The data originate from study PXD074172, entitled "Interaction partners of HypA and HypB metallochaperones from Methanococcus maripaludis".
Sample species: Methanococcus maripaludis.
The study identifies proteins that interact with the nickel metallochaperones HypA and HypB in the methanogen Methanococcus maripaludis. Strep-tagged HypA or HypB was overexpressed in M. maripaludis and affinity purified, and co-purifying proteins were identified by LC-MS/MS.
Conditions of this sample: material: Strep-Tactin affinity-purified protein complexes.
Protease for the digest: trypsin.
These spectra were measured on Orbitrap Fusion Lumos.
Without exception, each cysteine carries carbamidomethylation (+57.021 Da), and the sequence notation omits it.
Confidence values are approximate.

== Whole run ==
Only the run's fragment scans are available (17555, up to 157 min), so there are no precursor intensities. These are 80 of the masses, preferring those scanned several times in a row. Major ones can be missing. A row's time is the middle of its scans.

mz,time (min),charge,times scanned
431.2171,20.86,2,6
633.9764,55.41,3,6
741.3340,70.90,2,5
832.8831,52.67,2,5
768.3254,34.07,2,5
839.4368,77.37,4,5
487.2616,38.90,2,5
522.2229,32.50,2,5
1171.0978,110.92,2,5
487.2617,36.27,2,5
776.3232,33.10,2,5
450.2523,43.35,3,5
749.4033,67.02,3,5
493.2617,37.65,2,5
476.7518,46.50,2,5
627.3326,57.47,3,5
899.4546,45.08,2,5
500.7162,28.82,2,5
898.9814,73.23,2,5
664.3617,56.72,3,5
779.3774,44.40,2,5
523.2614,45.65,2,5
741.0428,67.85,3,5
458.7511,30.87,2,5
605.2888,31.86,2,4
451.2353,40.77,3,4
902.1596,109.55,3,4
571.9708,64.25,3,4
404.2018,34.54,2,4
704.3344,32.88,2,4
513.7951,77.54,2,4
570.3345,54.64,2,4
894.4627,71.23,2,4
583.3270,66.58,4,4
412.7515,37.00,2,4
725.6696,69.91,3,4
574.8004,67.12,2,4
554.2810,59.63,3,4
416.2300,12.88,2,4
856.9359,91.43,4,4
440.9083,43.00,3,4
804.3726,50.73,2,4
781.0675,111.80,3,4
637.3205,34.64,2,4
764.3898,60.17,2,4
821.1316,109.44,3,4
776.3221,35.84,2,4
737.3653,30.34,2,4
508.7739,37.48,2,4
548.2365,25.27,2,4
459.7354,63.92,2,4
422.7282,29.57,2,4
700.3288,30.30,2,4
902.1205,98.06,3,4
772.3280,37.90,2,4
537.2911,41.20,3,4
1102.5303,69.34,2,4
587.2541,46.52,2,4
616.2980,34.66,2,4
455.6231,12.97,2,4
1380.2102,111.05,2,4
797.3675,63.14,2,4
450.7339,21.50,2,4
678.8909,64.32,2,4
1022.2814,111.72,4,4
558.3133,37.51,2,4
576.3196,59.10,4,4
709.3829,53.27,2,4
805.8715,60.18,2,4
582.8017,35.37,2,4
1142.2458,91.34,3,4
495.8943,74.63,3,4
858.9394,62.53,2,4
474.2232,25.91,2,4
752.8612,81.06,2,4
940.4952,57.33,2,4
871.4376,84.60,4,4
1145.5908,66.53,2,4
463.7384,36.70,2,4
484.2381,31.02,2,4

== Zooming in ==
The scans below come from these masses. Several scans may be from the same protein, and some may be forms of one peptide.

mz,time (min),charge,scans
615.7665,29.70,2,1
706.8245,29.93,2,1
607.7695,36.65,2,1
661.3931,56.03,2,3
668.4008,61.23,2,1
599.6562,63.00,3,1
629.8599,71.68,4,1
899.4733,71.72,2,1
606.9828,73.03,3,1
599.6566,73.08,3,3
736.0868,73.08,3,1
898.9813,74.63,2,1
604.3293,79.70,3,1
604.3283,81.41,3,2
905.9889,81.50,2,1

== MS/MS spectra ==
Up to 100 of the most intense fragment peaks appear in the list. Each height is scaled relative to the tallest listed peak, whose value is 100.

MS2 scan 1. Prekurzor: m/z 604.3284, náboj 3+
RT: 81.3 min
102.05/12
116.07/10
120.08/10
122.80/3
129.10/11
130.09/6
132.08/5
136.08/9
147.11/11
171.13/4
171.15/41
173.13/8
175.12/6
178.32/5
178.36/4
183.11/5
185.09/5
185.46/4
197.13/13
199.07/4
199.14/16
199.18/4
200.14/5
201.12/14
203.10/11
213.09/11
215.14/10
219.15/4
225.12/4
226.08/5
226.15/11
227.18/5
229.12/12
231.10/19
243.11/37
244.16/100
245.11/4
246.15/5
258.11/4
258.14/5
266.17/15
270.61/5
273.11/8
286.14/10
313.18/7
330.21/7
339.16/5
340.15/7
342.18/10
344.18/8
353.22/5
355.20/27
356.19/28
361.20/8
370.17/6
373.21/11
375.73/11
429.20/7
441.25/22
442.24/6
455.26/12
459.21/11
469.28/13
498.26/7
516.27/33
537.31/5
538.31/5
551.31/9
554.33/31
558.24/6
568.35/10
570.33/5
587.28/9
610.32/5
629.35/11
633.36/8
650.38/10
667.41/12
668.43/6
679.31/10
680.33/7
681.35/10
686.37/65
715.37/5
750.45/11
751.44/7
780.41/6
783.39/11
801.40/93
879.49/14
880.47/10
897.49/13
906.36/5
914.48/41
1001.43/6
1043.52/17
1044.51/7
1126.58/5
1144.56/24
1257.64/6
Possible sequences:
  VVNQLLTELDGLE[Methyl]EPK, fairly confident
Peak labels: 102.05: immonium E; 129.10: y1-18; 130.09: y1-17; 147.11: y1; 171.15: a2; 197.13: LT-18 internal; 199.14: b2; 199.18: LL-28 internal; 201.12: LD-28 internal; 203.10: TE-28 internal; 213.09: TE-18 internal; 215.14: LT internal; 226.15: y2-18; 227.18: LL internal; 229.12: LD internal; 231.10: TE internal; 243.11: NQ internal; 244.16: y2; 245.11: E[Methyl]E-28 internal; 273.11: E[Methyl]E internal; 286.14: LDG internal; 313.18: b3; 342.18: VNQ internal; 344.18: LTE internal; 355.20: y3-18; 356.19: NQL internal; 373.21: y3; 429.20: DGLE[Methyl] internal; 441.25: b4; 455.26: VNQL internal; 459.21: TELD internal; 469.28: NQLL internal; 498.26: y4-18; 516.27: y4; 537.31: b5-17; 554.33: b5; 629.35: y5; 650.38: b6-17; 667.41: b6; 686.37: y6; 750.45: b7-18; 751.44: b7-17; 783.39: y7-18; 801.40: y7; 879.49: b8-18; 880.47: b8-17; 914.48: y8; 1043.52: y9; 1144.56: y10; 1257.64: y11

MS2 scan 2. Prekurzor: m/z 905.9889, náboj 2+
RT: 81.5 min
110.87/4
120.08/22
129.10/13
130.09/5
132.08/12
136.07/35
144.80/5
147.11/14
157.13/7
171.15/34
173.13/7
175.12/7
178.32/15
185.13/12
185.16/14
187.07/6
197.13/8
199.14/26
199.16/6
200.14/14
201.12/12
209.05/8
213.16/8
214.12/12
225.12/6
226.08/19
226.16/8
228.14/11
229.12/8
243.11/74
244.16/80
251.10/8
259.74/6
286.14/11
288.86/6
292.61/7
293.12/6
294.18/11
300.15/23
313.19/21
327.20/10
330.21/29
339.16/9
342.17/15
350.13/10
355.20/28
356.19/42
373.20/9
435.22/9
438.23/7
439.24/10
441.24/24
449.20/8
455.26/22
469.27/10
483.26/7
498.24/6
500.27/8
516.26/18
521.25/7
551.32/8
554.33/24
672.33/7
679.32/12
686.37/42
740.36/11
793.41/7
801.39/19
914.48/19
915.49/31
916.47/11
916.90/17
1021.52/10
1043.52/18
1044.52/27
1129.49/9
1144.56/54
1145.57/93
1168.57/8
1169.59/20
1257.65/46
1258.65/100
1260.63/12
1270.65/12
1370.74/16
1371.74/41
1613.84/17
The same neutral mass as scan 1, at another charge and at about the same time. Shared peaks include that scan's y3, y4, y6, y7, y8, y9, y10 and y11.
Possible sequences:
  VVNQLLTELDGLE[Methyl]EPK, fairly confident
Peak labels: 129.10: y1-18; 130.09: y1-17; 147.11: y1; 171.15: a2; 199.14: b2; 226.16: y2-18; 244.16: y2; 286.14: LDG internal; 313.19: b3; 342.17: VNQ internal; 355.20: y3-18; 356.19: NQL internal; 373.20: y3; 441.24: b4; 455.26: VNQL internal; 469.27: NQLL internal; 516.26: y4; 554.33: b5; 686.37: y6; 801.39: y7; 914.48: y8; 1043.52: y9; 1144.56: y10; 1257.65: y11; 1370.74: y12

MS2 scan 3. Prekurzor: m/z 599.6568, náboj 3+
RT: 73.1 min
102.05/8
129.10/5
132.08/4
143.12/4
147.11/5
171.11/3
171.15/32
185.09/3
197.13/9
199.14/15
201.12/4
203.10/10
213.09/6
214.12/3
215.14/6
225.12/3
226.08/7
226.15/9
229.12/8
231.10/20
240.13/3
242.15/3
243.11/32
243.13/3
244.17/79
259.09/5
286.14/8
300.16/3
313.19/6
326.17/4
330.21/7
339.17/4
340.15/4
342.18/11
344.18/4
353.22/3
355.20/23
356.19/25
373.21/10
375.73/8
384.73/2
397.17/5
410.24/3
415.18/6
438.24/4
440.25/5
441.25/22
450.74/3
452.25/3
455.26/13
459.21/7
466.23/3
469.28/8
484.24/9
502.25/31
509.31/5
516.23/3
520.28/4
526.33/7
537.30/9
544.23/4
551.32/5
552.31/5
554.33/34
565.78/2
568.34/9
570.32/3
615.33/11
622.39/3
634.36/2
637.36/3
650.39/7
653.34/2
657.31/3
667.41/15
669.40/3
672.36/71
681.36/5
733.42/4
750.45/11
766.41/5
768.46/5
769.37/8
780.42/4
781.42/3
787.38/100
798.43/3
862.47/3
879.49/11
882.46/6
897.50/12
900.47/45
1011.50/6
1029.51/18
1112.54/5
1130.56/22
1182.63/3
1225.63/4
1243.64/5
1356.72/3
Relative to scan 2, this peptide measures about 14.01 Da lighter. Shared peaks include scan 2's b2, b3, b4, b5, y1, y2 and y3. Moved by the same mass: scan 2's y4 to 502.25, y6 to 672.36, y7 to 787.38, y8 to 900.47, y9 to 1029.51.
Possible sequences:
  VVNQLLTELDGLEEPK, confident
Peak labels: 102.05: immonium E; 129.10: y1-18; 143.12: GL-28 internal; 147.11: y1; 171.11: GL internal; 171.15: a2; 197.13: LT-18 internal; 199.14: b2; 201.12: LD-28 internal; 203.10: TE-28 internal; 213.09: TE-18 internal; 214.12: VN internal; 215.14: LT internal; 225.12: EL-18 internal; 226.15: y2-18; 229.12: LD internal; 231.10: TE internal; 242.15: QL internal; 243.11: NQ internal; 243.13: EL internal; 244.17: y2; 259.09: EE internal; 286.14: LDG internal; 300.16: GLE internal; 313.19: b3; 326.17: LTE-18 internal; 342.18: VNQ internal; 344.18: LTE internal; 355.20: y3-18; 356.19: NQL internal; 373.21: y3; 415.18: ELDG internal; 441.25: b4; 450.74: y8^2+; 455.26: VNQL internal; 459.21: TELD internal; 469.28: NQLL internal; 484.24: y4-18; 502.25: y4; 526.33: a5; 537.30: b5-17; 554.33: b5; 565.78: y10^2+; 615.33: y5; 650.39: b6-17; 667.41: b6; 672.36: y6; 750.45: b7-18; 768.46: b7; 769.37: y7-18; 787.38: y7; 879.49: b8-18; 882.46: y8-18; 897.50: b8; 900.47: y8; 1011.50: y9-18; 1029.51: y9; 1112.54: y10-18; 1130.56: y10; 1182.63: b11; 1225.63: y11-18; 1243.64: y11; 1356.72: y12

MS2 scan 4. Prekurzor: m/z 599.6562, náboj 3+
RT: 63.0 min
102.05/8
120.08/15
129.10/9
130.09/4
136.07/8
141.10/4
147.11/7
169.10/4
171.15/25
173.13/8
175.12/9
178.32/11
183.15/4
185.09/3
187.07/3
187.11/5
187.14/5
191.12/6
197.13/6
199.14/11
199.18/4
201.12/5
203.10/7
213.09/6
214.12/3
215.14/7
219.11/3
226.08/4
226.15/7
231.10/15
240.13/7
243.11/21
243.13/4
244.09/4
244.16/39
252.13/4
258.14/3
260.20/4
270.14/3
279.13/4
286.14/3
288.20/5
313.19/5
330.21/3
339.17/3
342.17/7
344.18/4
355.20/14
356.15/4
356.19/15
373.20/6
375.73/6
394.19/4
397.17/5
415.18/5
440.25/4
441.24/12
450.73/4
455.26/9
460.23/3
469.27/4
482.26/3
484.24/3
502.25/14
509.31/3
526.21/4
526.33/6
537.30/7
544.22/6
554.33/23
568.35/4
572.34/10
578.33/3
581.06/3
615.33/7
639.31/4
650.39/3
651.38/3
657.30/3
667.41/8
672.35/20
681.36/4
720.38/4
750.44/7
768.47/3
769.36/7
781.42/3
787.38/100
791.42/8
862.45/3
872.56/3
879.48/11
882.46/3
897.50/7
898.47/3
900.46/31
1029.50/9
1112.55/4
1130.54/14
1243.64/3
The same precursor as scan 3, but 10 min earlier. Shared peaks include that scan's y5, y6, y7, y8, y8^2+, y9, y10 and y11.
Possible sequences:
  VVNQLLTELDGLEEPK, confident
Peak labels: 102.05: immonium E; 129.10: y1-18; 130.09: y1-17; 147.11: y1; 171.15: a2; 187.11: y3^2+; 187.14: LT-28 internal; 197.13: LT-18 internal; 199.14: b2; 203.10: TE-28 internal; 213.09: TE-18 internal; 214.12: VN internal; 215.14: LT internal; 226.15: y2-18; 231.10: TE internal; 243.11: NQ internal; 243.13: EL internal; 244.16: y2; 286.14: LDG internal; 313.19: b3; 342.17: VNQ internal; 344.18: LTE internal; 355.20: y3-18; 356.15: EEP internal; 356.19: NQL internal; 373.20: y3; 394.19: y7^2+; 415.18: ELDG internal; 441.24: b4; 450.73: y8^2+; 455.26: VNQL internal; 469.27: NQLL internal; 484.24: y4-18; 502.25: y4; 526.33: a5; 537.30: b5-17; 554.33: b5; 615.33: y5; 650.39: b6-17; 667.41: b6; 672.35: y6; 750.44: b7-18; 768.47: b7; 769.36: y7-18; 787.38: y7; 879.48: b8-18; 882.46: y8-18; 897.50: b8; 900.46: y8; 1029.50: y9; 1112.55: y10-18; 1130.54: y10; 1243.64: y11

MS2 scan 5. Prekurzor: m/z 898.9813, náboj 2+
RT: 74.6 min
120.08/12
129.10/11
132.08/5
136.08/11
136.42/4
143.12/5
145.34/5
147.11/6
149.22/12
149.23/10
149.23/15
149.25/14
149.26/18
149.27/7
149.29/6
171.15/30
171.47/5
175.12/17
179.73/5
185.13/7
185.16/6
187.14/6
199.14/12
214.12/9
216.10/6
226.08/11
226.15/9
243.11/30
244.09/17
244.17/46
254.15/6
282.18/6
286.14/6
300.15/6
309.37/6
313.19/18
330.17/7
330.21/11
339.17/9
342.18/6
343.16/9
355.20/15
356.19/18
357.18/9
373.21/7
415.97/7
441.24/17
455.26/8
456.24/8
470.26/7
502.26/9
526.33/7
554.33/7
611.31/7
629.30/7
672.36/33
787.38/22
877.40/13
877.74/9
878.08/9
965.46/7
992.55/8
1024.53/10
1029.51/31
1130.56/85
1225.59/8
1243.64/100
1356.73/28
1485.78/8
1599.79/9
Same neutral mass as scan 3, at another charge, but 2 min later. Shared peaks include that scan's y2, y3, y6, y7, y9, y10, y11 and y12.
Possible sequences:
  VVNQLLTELDGLEEPK, confident
Peak labels: 129.10: y1-18; 147.11: y1; 171.15: a2; 199.14: b2; 214.12: VN internal; 226.15: y2-18; 243.11: NQ internal; 244.17: y2; 286.14: LDG internal; 300.15: GLE internal; 313.19: b3; 342.18: VNQ internal; 355.20: y3-18; 356.19: NQL internal; 373.21: y3; 441.24: b4; 455.26: VNQL internal; 554.33: b5; 672.36: y6; 787.38: y7; 1029.51: y9; 1130.56: y10; 1243.64: y11; 1356.73: y12

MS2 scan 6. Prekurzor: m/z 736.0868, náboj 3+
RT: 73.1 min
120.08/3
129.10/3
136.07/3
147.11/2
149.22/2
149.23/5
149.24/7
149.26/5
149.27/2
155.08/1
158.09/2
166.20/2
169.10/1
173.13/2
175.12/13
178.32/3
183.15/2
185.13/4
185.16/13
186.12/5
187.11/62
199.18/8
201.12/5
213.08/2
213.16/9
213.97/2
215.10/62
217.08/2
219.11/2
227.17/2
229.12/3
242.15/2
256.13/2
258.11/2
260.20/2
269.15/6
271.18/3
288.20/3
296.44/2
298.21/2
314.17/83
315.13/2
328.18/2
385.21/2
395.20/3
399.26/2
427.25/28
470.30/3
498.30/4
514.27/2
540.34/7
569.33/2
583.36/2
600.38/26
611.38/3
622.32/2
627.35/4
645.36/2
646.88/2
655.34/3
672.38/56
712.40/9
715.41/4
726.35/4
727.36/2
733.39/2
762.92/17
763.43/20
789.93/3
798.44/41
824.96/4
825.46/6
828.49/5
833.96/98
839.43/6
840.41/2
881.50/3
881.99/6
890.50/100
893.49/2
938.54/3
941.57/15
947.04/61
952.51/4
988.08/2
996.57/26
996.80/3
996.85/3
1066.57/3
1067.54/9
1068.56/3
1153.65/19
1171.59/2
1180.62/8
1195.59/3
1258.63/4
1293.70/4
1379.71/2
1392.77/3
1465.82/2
Possible sequences:
  DVVIIAATNRPDILDQALLR, confident
Peak labels: 158.09: y1-17; 175.12: y1; 185.13: IA internal; 185.16: VI-28 internal; 187.11: a2; 199.18: II-28 internal; 201.12: DI-28 internal; 213.08: PD internal; 213.16: VI internal; 215.10: b2; 227.17: II internal; 229.12: DI internal; 271.18: y2-17; 288.20: y2; 314.17: b3; 427.25: b4; 540.34: b5; 600.38: y5; 611.38: b6; 712.40: y12^2+; 715.41: y6; 762.92: y13^2+; 763.43: y13^2+ isotope; 789.93: y14-17^2+; 798.44: y14^2+; 824.96: y15-18^2+; 825.46: y15-17^2+; 828.49: y7; 833.96: y15^2+; 881.50: y16-18^2+; 881.99: y16-17^2+; 890.50: y16^2+; 938.54: y17-17^2+; 941.57: y8; 947.04: y17^2+; 996.57: y18^2+; 1153.65: y10

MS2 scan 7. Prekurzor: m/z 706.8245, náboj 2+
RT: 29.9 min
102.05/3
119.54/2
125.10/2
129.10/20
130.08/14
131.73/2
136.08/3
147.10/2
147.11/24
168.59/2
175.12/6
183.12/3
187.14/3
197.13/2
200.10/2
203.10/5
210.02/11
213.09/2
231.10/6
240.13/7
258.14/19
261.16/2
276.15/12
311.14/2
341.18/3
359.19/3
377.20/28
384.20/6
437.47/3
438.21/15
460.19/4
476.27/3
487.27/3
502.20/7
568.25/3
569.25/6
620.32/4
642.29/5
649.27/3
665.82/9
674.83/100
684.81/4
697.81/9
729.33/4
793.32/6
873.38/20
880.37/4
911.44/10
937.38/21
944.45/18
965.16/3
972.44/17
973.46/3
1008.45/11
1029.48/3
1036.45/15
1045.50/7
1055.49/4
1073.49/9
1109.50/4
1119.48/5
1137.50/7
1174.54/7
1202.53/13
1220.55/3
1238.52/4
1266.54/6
Possible sequences:
  [Delta:H(2)C(2)]-RGM[Oxidation]DFGSSGVTEK, leaning
Peak labels: 102.05: immonium E; 129.10: y1-18; 130.08: y1-17; 147.11: y1; 183.12: b1; 258.14: y2-18; 276.15: y2; 359.19: a3; 377.20: y3; 438.21: b4-64; 460.19: b9-18^2+; 476.27: y4; 502.20: b4; 569.25: b11^2+; 620.32: y6; 642.29: b6-64; 649.27: b5; 674.83: precursor-64^2+; 697.81: precursor-18^2+; 729.33: b7-64; 793.32: b7; 873.38: b9-64; 880.37: b8; 911.44: y9; 937.38: b9; 972.44: b10-64; 1008.45: y10-18; 1036.45: b10; 1073.49: b11-64; 1109.50: a11; 1119.48: b11-18; 1137.50: b11; 1202.53: b12-64; 1266.54: b12

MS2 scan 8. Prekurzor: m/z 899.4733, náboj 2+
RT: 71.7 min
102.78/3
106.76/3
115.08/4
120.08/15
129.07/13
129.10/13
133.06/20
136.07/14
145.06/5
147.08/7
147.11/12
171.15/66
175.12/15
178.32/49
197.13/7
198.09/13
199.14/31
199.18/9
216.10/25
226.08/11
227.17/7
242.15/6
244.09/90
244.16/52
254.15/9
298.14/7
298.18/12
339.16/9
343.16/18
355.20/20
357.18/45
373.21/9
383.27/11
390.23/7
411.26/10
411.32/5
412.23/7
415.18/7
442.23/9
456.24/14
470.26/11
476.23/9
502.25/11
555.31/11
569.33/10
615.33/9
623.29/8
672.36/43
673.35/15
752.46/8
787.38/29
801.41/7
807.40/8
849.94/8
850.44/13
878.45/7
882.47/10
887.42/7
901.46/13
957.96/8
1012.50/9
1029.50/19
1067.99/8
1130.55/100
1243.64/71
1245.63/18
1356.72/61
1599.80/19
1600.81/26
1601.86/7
Against scan 3, the neutral mass is about 0.98 Da heavier. The peaks in common include that scan's y4, y5, y6, y7, y9, y10, y11 and y12. Moved by the same mass: scan 3's b4 to 442.23, b5 to 555.31.
Possible sequences:
  VVN[Deamidated]QLLTELDGLEEPK, leaning
  VVNQ[Deamidated]LLTELDGLEEPK, doubtful
The peaks do not settle the modification site.
Peak labels, assuming the first: 129.10: y1-18; 147.11: y1; 171.15: a2; 199.14: b2; 199.18: LL-28 internal; 216.10: N[Deamidated]Q-28 internal; 227.17: LL internal; 242.15: QL internal; 244.09: N[Deamidated]Q internal; 244.16: y2; 343.16: VN[Deamidated]Q internal; 355.20: y3-18; 357.18: N[Deamidated]QL internal; 373.21: y3; 415.18: ELDG internal; 442.23: b4; 456.24: VN[Deamidated]QL internal; 470.26: N[Deamidated]QLL internal; 502.25: y4; 555.31: b5; 615.33: y5; 672.36: y6; 787.38: y7; 849.94: y15^2+; 850.44: y15^2+ isotope; 1029.50: y9; 1130.55: y10; 1243.64: y11; 1356.72: y12; 1599.80: y14; 1600.81: y14 isotope

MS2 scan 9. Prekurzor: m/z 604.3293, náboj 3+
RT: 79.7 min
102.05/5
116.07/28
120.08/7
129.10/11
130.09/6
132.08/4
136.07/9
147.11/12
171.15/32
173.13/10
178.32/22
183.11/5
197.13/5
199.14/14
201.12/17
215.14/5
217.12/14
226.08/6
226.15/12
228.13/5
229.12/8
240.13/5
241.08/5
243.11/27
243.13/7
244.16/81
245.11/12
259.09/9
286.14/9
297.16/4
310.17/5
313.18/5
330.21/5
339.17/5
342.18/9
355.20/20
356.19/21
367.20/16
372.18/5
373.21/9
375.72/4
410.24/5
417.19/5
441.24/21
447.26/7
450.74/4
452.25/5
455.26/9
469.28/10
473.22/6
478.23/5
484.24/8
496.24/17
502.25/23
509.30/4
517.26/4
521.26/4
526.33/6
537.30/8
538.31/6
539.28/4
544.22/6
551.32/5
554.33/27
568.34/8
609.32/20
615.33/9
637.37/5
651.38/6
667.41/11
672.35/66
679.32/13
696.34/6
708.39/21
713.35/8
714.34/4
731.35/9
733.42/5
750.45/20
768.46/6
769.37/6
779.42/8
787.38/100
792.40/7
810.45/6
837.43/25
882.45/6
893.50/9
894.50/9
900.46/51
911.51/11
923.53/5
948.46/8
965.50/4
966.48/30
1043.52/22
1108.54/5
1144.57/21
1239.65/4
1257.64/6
Same precursor as scan 1, but 2 min earlier. A modification may sit on another residue here, which would move the fragments between the two sites. Shared peaks include that scan's b5, b6, y1, y2, y3, y9, y10 and y11.
Possible sequences:
  VVNQLLTE[Methyl]LDGLEEPK, fairly confident
Peak labels: 102.05: immonium E; 129.10: y1-18; 130.09: y1-17; 147.11: y1; 171.15: a2; 197.13: LT-18 internal; 199.14: b2; 201.12: LD-28 internal; 215.14: LT internal; 217.12: TE[Methyl]-28 internal; 226.15: y2-18; 229.12: LD internal; 241.08: EE-18 internal; 243.11: NQ internal; 243.13: LE internal; 244.16: y2; 245.11: TE[Methyl] internal; 259.09: EE internal; 286.14: LDG internal; 313.18: b3; 342.18: VNQ internal; 355.20: y3-18; 356.19: NQL internal; 372.18: E[Methyl]LD internal; 373.21: y3; 441.24: b4; 450.74: y8^2+; 455.26: VNQL internal; 469.28: NQLL internal; 473.22: TE[Methyl]LD internal; 484.24: y4-18; 502.25: y4; 526.33: a5; 537.30: b5-17; 554.33: b5; 615.33: y5; 667.41: b6; 672.35: y6; 750.45: b7-18; 768.46: b7; 769.37: y7-18; 787.38: y7; 882.45: y8-18; 893.50: b8-18; 894.50: b8-17; 900.46: y8; 911.51: b8; 1043.52: y9; 1144.57: y10; 1239.65: y11-18; 1257.64: y11

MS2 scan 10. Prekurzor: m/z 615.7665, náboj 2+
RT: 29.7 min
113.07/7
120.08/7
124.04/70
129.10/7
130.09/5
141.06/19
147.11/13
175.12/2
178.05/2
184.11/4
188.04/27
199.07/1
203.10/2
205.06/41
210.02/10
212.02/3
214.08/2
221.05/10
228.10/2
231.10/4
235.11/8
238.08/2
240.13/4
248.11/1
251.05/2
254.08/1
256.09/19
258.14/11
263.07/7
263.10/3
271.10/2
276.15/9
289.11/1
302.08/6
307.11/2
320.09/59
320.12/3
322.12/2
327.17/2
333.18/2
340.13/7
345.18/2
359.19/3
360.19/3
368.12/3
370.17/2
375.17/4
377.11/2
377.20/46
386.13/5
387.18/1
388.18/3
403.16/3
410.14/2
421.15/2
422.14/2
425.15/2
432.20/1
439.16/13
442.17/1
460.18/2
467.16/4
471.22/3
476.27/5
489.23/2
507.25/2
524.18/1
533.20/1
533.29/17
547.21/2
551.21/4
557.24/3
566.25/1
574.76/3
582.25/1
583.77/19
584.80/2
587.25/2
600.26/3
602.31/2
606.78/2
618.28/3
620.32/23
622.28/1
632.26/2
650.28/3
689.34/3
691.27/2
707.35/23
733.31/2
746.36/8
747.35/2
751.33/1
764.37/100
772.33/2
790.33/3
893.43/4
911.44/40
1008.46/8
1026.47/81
Possible sequences:
  GM[Oxidation]DFGSSGVTEK, confident
Peak labels: 120.08: immonium F; 129.10: y1-18; 130.09: y1-17; 141.06: b2-64; 147.11: y1; 203.10: TE-28 internal; 205.06: b2; 231.10: TE internal; 235.11: DF-28 internal; 256.09: b3-64; 258.14: y2-18; 263.07: M[Oxidation]D internal; 263.10: DF internal; 276.15: y2; 289.11: GSSG internal; 302.08: b3-18; 320.09: b3; 320.12: DFG internal; 345.18: y7-18^2+; 359.19: y3-18; 377.20: y3; 387.18: GVTE internal; 403.16: b4-64; 410.14: M[Oxidation]DF internal; 439.16: a4; 460.18: b5-64; 467.16: b4; 476.27: y4; 524.18: b5; 533.29: y5; 547.21: b6-64; 583.77: precursor-64^2+; 587.25: y11^2+; 602.31: y6-18; 620.32: y6; 689.34: y7-18; 691.27: b8-64; 707.35: y7; 746.36: y8-18; 747.35: y8-17; 764.37: y8; 790.33: b9-64; 893.43: y9-18; 911.44: y9; 1008.46: y10-18; 1026.47: y10

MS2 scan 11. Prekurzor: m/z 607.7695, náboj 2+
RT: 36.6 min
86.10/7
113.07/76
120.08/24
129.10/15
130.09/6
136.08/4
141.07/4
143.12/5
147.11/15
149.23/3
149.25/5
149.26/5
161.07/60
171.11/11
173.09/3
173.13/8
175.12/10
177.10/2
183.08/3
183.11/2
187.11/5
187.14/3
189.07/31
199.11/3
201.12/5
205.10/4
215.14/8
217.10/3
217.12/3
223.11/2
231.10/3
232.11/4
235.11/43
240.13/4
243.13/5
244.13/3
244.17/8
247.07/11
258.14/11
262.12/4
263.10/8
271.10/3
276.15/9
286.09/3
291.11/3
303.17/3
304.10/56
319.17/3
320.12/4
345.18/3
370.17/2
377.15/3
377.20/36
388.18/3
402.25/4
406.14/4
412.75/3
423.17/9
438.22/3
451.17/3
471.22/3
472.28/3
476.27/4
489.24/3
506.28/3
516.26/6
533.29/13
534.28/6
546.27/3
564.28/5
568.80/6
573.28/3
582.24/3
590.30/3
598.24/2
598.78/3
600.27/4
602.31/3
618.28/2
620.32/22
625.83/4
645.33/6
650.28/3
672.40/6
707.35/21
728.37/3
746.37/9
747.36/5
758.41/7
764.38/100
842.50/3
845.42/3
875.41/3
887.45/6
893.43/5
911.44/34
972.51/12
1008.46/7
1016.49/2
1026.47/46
Relative to scan 10, this peptide measures about 15.99 Da lighter. The peaks in common include scan 10's y3, y4, y5, y6, y7, y8, y9 and y10. Moved by the same mass: scan 10's b2 to 189.07, b3 to 304.10.
Possible sequences:
  GMDFGSSGVTEK, confident
Peak labels: 120.08: immonium F; 129.10: y1-18; 130.09: y1-17; 147.11: y1; 161.07: a2; 173.13: VT-28 internal; 177.10: FG-28 internal; 183.11: VT-18 internal; 189.07: b2; 201.12: VT internal; 205.10: FG internal; 231.10: TE internal; 235.11: DF-28 internal; 247.07: MD internal; 258.14: y2-18; 263.10: DF internal; 276.15: y2; 286.09: b3-18; 304.10: b3; 320.12: DFG internal; 345.18: y7-18^2+; 377.20: y3; 476.27: y4; 516.26: y5-17; 533.29: y5; 602.31: y6-18; 620.32: y6; 707.35: y7; 746.37: y8-18; 747.36: y8-17; 764.38: y8; 893.43: y9-18; 911.44: y9; 1008.46: y10-18; 1026.47: y10

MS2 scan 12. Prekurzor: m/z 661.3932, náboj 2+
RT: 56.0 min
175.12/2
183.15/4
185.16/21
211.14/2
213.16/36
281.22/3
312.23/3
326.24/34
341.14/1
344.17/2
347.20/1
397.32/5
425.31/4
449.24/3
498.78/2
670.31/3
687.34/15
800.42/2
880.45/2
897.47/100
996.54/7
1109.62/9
Possible sequences:
  IVLVPIPNETAR, confident
Peak labels: 175.12: y1; 183.15: PI-28 internal; 185.16: a2; 211.14: PI internal; 213.16: b2; 312.23: VLV internal; 326.24: b3; 341.14: PNE internal; 344.17: y6^2+; 347.20: y3; 397.32: a4; 425.31: b4; 449.24: y8^2+; 498.78: y9^2+; 670.31: y6-17; 687.34: y6; 800.42: y7; 880.45: y8-17; 897.47: y8; 996.54: y9; 1109.62: y10

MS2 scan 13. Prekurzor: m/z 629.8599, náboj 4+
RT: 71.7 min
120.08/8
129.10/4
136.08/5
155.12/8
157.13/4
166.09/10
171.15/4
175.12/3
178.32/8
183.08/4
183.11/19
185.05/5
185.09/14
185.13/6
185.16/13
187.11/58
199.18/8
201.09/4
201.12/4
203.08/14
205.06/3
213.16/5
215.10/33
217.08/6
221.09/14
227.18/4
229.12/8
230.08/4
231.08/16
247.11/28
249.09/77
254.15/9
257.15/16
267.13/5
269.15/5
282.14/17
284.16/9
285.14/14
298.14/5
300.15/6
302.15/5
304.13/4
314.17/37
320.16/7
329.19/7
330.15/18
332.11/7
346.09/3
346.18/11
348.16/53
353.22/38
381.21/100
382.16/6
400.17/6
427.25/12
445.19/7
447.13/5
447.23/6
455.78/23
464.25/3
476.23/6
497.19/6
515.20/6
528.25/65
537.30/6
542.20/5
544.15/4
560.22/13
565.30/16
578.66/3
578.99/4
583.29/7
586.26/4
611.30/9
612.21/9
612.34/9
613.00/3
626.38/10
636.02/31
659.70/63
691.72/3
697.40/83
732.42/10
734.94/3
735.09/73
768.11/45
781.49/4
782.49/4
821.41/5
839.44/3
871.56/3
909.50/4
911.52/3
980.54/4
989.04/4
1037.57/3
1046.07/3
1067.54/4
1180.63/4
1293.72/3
Relative to scan 6, the neutral mass is about 310.17 Da heavier. Shared peaks include that scan's b2, b3, b4 and y1.
Possible sequences:
  DVVIIAATNRPDILDQALLRPGR, confident
Peak labels: 175.12: y1; 187.11: a2; 215.10: b2; 314.17: b3; 329.19: y3; 427.25: b4; 455.78: y8^2+; 578.66: y15^3+; 578.99: y15^3+ isotope; 612.34: y16^3+; 626.38: y11^2+; 636.02: y17^3+; 659.70: y18^3+; 697.40: y19^3+; 732.42: y13^2+; 735.09: y20^3+; 768.11: y21^3+; 782.49: y7; 909.50: y16-17^2+; 980.54: y18-17^2+

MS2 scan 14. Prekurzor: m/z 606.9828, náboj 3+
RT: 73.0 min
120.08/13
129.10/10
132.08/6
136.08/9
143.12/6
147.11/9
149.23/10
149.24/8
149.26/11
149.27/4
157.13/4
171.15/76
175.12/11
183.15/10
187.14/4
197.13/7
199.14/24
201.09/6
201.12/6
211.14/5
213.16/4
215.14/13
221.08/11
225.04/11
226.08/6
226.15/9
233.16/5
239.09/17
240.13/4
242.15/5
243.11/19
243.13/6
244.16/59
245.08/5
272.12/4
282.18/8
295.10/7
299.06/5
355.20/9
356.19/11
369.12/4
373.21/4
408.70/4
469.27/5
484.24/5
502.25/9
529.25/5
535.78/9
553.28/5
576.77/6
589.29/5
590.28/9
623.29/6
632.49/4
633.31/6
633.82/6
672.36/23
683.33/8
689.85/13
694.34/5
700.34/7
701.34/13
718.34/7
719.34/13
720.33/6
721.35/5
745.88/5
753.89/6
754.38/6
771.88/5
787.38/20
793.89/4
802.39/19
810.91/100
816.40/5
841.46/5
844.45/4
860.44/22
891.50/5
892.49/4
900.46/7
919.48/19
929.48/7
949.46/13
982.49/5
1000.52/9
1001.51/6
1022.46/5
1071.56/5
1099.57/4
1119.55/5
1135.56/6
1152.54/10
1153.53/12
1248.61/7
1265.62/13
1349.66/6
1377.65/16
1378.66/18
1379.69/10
Against scan 3, this peptide measures about 21.98 Da heavier. Recurring here: scan 3's b2, y1, y2, y3, y4, y6, y7 and y8. Shifted by that mass, divided by the ion's charge: scan 3's b8 to 919.48, y10 to 1152.54, y10^2+ to 576.77, y11 to 1265.62.
Possible sequences:
  VVNQLLTELDGLEEPK + a sodium ion in place of a proton (+21.982 Da) (site open), fairly confident
Peak labels: 129.10: y1-18; 147.11: y1; 171.15: a2; 187.14: LT-28 internal; 197.13: LT-18 internal; 199.14: b2; 215.14: LT internal; 226.15: y2-18; 242.15: QL internal; 243.11: NQ internal; 243.13: LE internal; 244.16: y2; 355.20: y3-18; 356.19: NQL internal; 373.21: y3; 469.27: NQLL internal; 484.24: y4-18; 502.25: y4; 576.77: y10^2+; 633.31: y11^2+; 633.82: y11^2+ isotope; 672.36: y6; 689.85: y12^2+; 753.89: y13^2+; 754.38: y13^2+ isotope; 787.38: y7; 802.39: y14-17^2+; 810.91: y14^2+; 860.44: y15^2+; 900.46: y8; 919.48: b8; 1152.54: y10; 1265.62: y11

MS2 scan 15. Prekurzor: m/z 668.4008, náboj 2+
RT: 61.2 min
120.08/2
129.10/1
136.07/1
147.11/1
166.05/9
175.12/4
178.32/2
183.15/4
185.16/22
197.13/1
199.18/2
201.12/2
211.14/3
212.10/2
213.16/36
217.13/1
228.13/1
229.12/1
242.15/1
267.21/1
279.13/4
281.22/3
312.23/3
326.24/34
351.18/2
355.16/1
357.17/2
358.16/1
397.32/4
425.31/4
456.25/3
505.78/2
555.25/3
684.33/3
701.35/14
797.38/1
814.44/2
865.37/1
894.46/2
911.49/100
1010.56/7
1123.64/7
Relative to scan 12, the neutral mass is about 14.02 Da heavier. Recurring here: that scan's b2, b3, b4 and y1. Shifted by that mass, divided by the ion's charge: scan 12's y6 to 701.35, y6^2+ to 351.18, y7 to 814.44, y8 to 911.49, y8^2+ to 456.25.
Possible sequences:
  IVLVPIPNE[Methyl]TAR, fairly confident
Peak labels: 175.12: y1; 183.15: PI-28 internal; 185.16: a2; 197.13: VP internal; 211.14: PI internal; 212.10: PN internal; 213.16: b2; 312.23: VLV internal; 326.24: b3; 351.18: y6^2+; 355.16: PNE[Methyl] internal; 397.32: a4; 425.31: b4; 456.25: y8^2+; 505.78: y9^2+; 684.33: y6-17; 701.35: y6; 814.44: y7; 894.46: y8-17; 911.49: y8; 1010.56: y9; 1123.64: y10

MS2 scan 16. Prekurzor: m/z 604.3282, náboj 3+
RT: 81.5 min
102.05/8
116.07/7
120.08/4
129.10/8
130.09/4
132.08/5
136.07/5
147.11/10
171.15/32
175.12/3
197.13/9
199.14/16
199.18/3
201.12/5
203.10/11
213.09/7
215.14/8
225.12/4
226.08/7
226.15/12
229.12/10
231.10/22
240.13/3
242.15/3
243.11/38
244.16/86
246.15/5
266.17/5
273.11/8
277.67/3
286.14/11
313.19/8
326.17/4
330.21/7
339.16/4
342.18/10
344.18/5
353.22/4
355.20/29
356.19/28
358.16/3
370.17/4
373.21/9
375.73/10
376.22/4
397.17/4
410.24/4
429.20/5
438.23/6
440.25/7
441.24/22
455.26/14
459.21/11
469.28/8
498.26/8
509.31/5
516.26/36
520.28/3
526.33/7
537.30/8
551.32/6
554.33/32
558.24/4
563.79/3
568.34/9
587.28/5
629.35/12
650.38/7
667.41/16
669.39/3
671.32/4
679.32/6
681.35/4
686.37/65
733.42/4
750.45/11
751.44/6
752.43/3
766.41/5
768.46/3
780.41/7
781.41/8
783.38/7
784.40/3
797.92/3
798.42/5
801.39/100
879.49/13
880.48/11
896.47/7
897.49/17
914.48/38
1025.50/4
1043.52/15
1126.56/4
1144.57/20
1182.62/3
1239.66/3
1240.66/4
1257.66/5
The same neutral mass as scan 2, at another charge and at about the same time. Shared peaks include scan 2's y3, y4, y6, y7, y8, y9, y10 and y11.
Possible sequences:
  VVNQLLTELDGLE[Methyl]EPK, fairly confident
Peak labels: 102.05: immonium E; 129.10: y1-18; 130.09: y1-17; 147.11: y1; 171.15: a2; 197.13: LT-18 internal; 199.14: b2; 201.12: LD-28 internal; 203.10: TE-28 internal; 213.09: TE-18 internal; 215.14: LT internal; 226.15: y2-18; 229.12: LD internal; 231.10: TE internal; 242.15: QL internal; 243.11: NQ internal; 244.16: y2; 273.11: E[Methyl]E internal; 286.14: LDG internal; 313.19: b3; 326.17: LTE-18 internal; 342.18: VNQ internal; 344.18: LTE internal; 355.20: y3-18; 356.19: NQL internal; 358.16: ELD internal; 373.21: y3; 429.20: DGLE[Methyl] internal; 441.24: b4; 455.26: VNQL internal; 459.21: TELD internal; 469.28: NQLL internal; 498.26: y4-18; 516.26: y4; 526.33: a5; 537.30: b5-17; 554.33: b5; 563.79: y10-18^2+; 629.35: y5; 650.38: b6-17; 667.41: b6; 686.37: y6; 750.45: b7-18; 768.46: b7; 783.38: y7-18; 797.92: y14-18^2+; 798.42: y14-18^2+ isotope; 801.39: y7; 879.49: b8-18; 896.47: y8-18; 897.49: b8; 914.48: y8; 1025.50: y9-18; 1043.52: y9; 1126.56: y10-18; 1144.57: y10; 1182.62: b11; 1257.66: y11

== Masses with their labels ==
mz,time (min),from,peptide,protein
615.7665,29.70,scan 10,GM[Oxidation]DFGSSGVTEK,Transitional endoplasmic reticulum ATPase (A0A7J9P876)
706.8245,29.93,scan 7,[Delta:H(2)C(2)]-RGM[Oxidation]DFGSSGVTEK (uncertain),"Transitional endoplasmic reticulum ATPase (A0A7J9P876), if the peptide is right"
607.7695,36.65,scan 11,GMDFGSSGVTEK,Transitional endoplasmic reticulum ATPase (A0A7J9P876)
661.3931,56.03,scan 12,IVLVPIPNETAR,Transitional endoplasmic reticulum ATPase (A0A7J9P876)
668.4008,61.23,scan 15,IVLVPIPNE[Methyl]TAR,Transitional endoplasmic reticulum ATPase (A0A7J9P876)
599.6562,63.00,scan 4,VVNQLLTELDGLEEPK,Transitional endoplasmic reticulum ATPase (A0A7J9P876)
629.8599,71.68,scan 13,DVVIIAATNRPDILDQALLRPGR,Transitional endoplasmic reticulum ATPase (A0A7J9P876)
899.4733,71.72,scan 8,VVN[Deamidated]QLLTELDGLEEPK (site uncertain),Transitional endoplasmic reticulum ATPase (A0A7J9P876)
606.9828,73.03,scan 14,VVNQLLTELDGLEEPK with a sodium ion in place of a proton (+21.982 Da); the site is not settled,Transitional endoplasmic reticulum ATPase (A0A7J9P876)
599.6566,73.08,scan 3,VVNQLLTELDGLEEPK,Transitional endoplasmic reticulum ATPase (A0A7J9P876)
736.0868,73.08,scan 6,DVVIIAATNRPDILDQALLR,Transitional endoplasmic reticulum ATPase (A0A7J9P876)
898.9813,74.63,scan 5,VVNQLLTELDGLEEPK,Transitional endoplasmic reticulum ATPase (A0A7J9P876)
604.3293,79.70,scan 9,VVNQLLTE[Methyl]LDGLEEPK,Transitional endoplasmic reticulum ATPase (A0A7J9P876)
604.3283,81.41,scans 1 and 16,VVNQLLTELDGLE[Methyl]EPK,Transitional endoplasmic reticulum ATPase (A0A7J9P876)
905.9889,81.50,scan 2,VVNQLLTELDGLE[Methyl]EPK,Transitional endoplasmic reticulum ATPase (A0A7J9P876)

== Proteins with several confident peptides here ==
- Scans 1, 2, 3, 4, 5, 6, 8, 9, 10, 11, 12, 13, 14, 15 and 16: 5 peptides of Transitional endoplasmic reticulum ATPase (HNP88_000152, A0A7J9P876). These scans cover residues 617-667 and 671-682 of its 788 residues. Scan 7 may belong here too.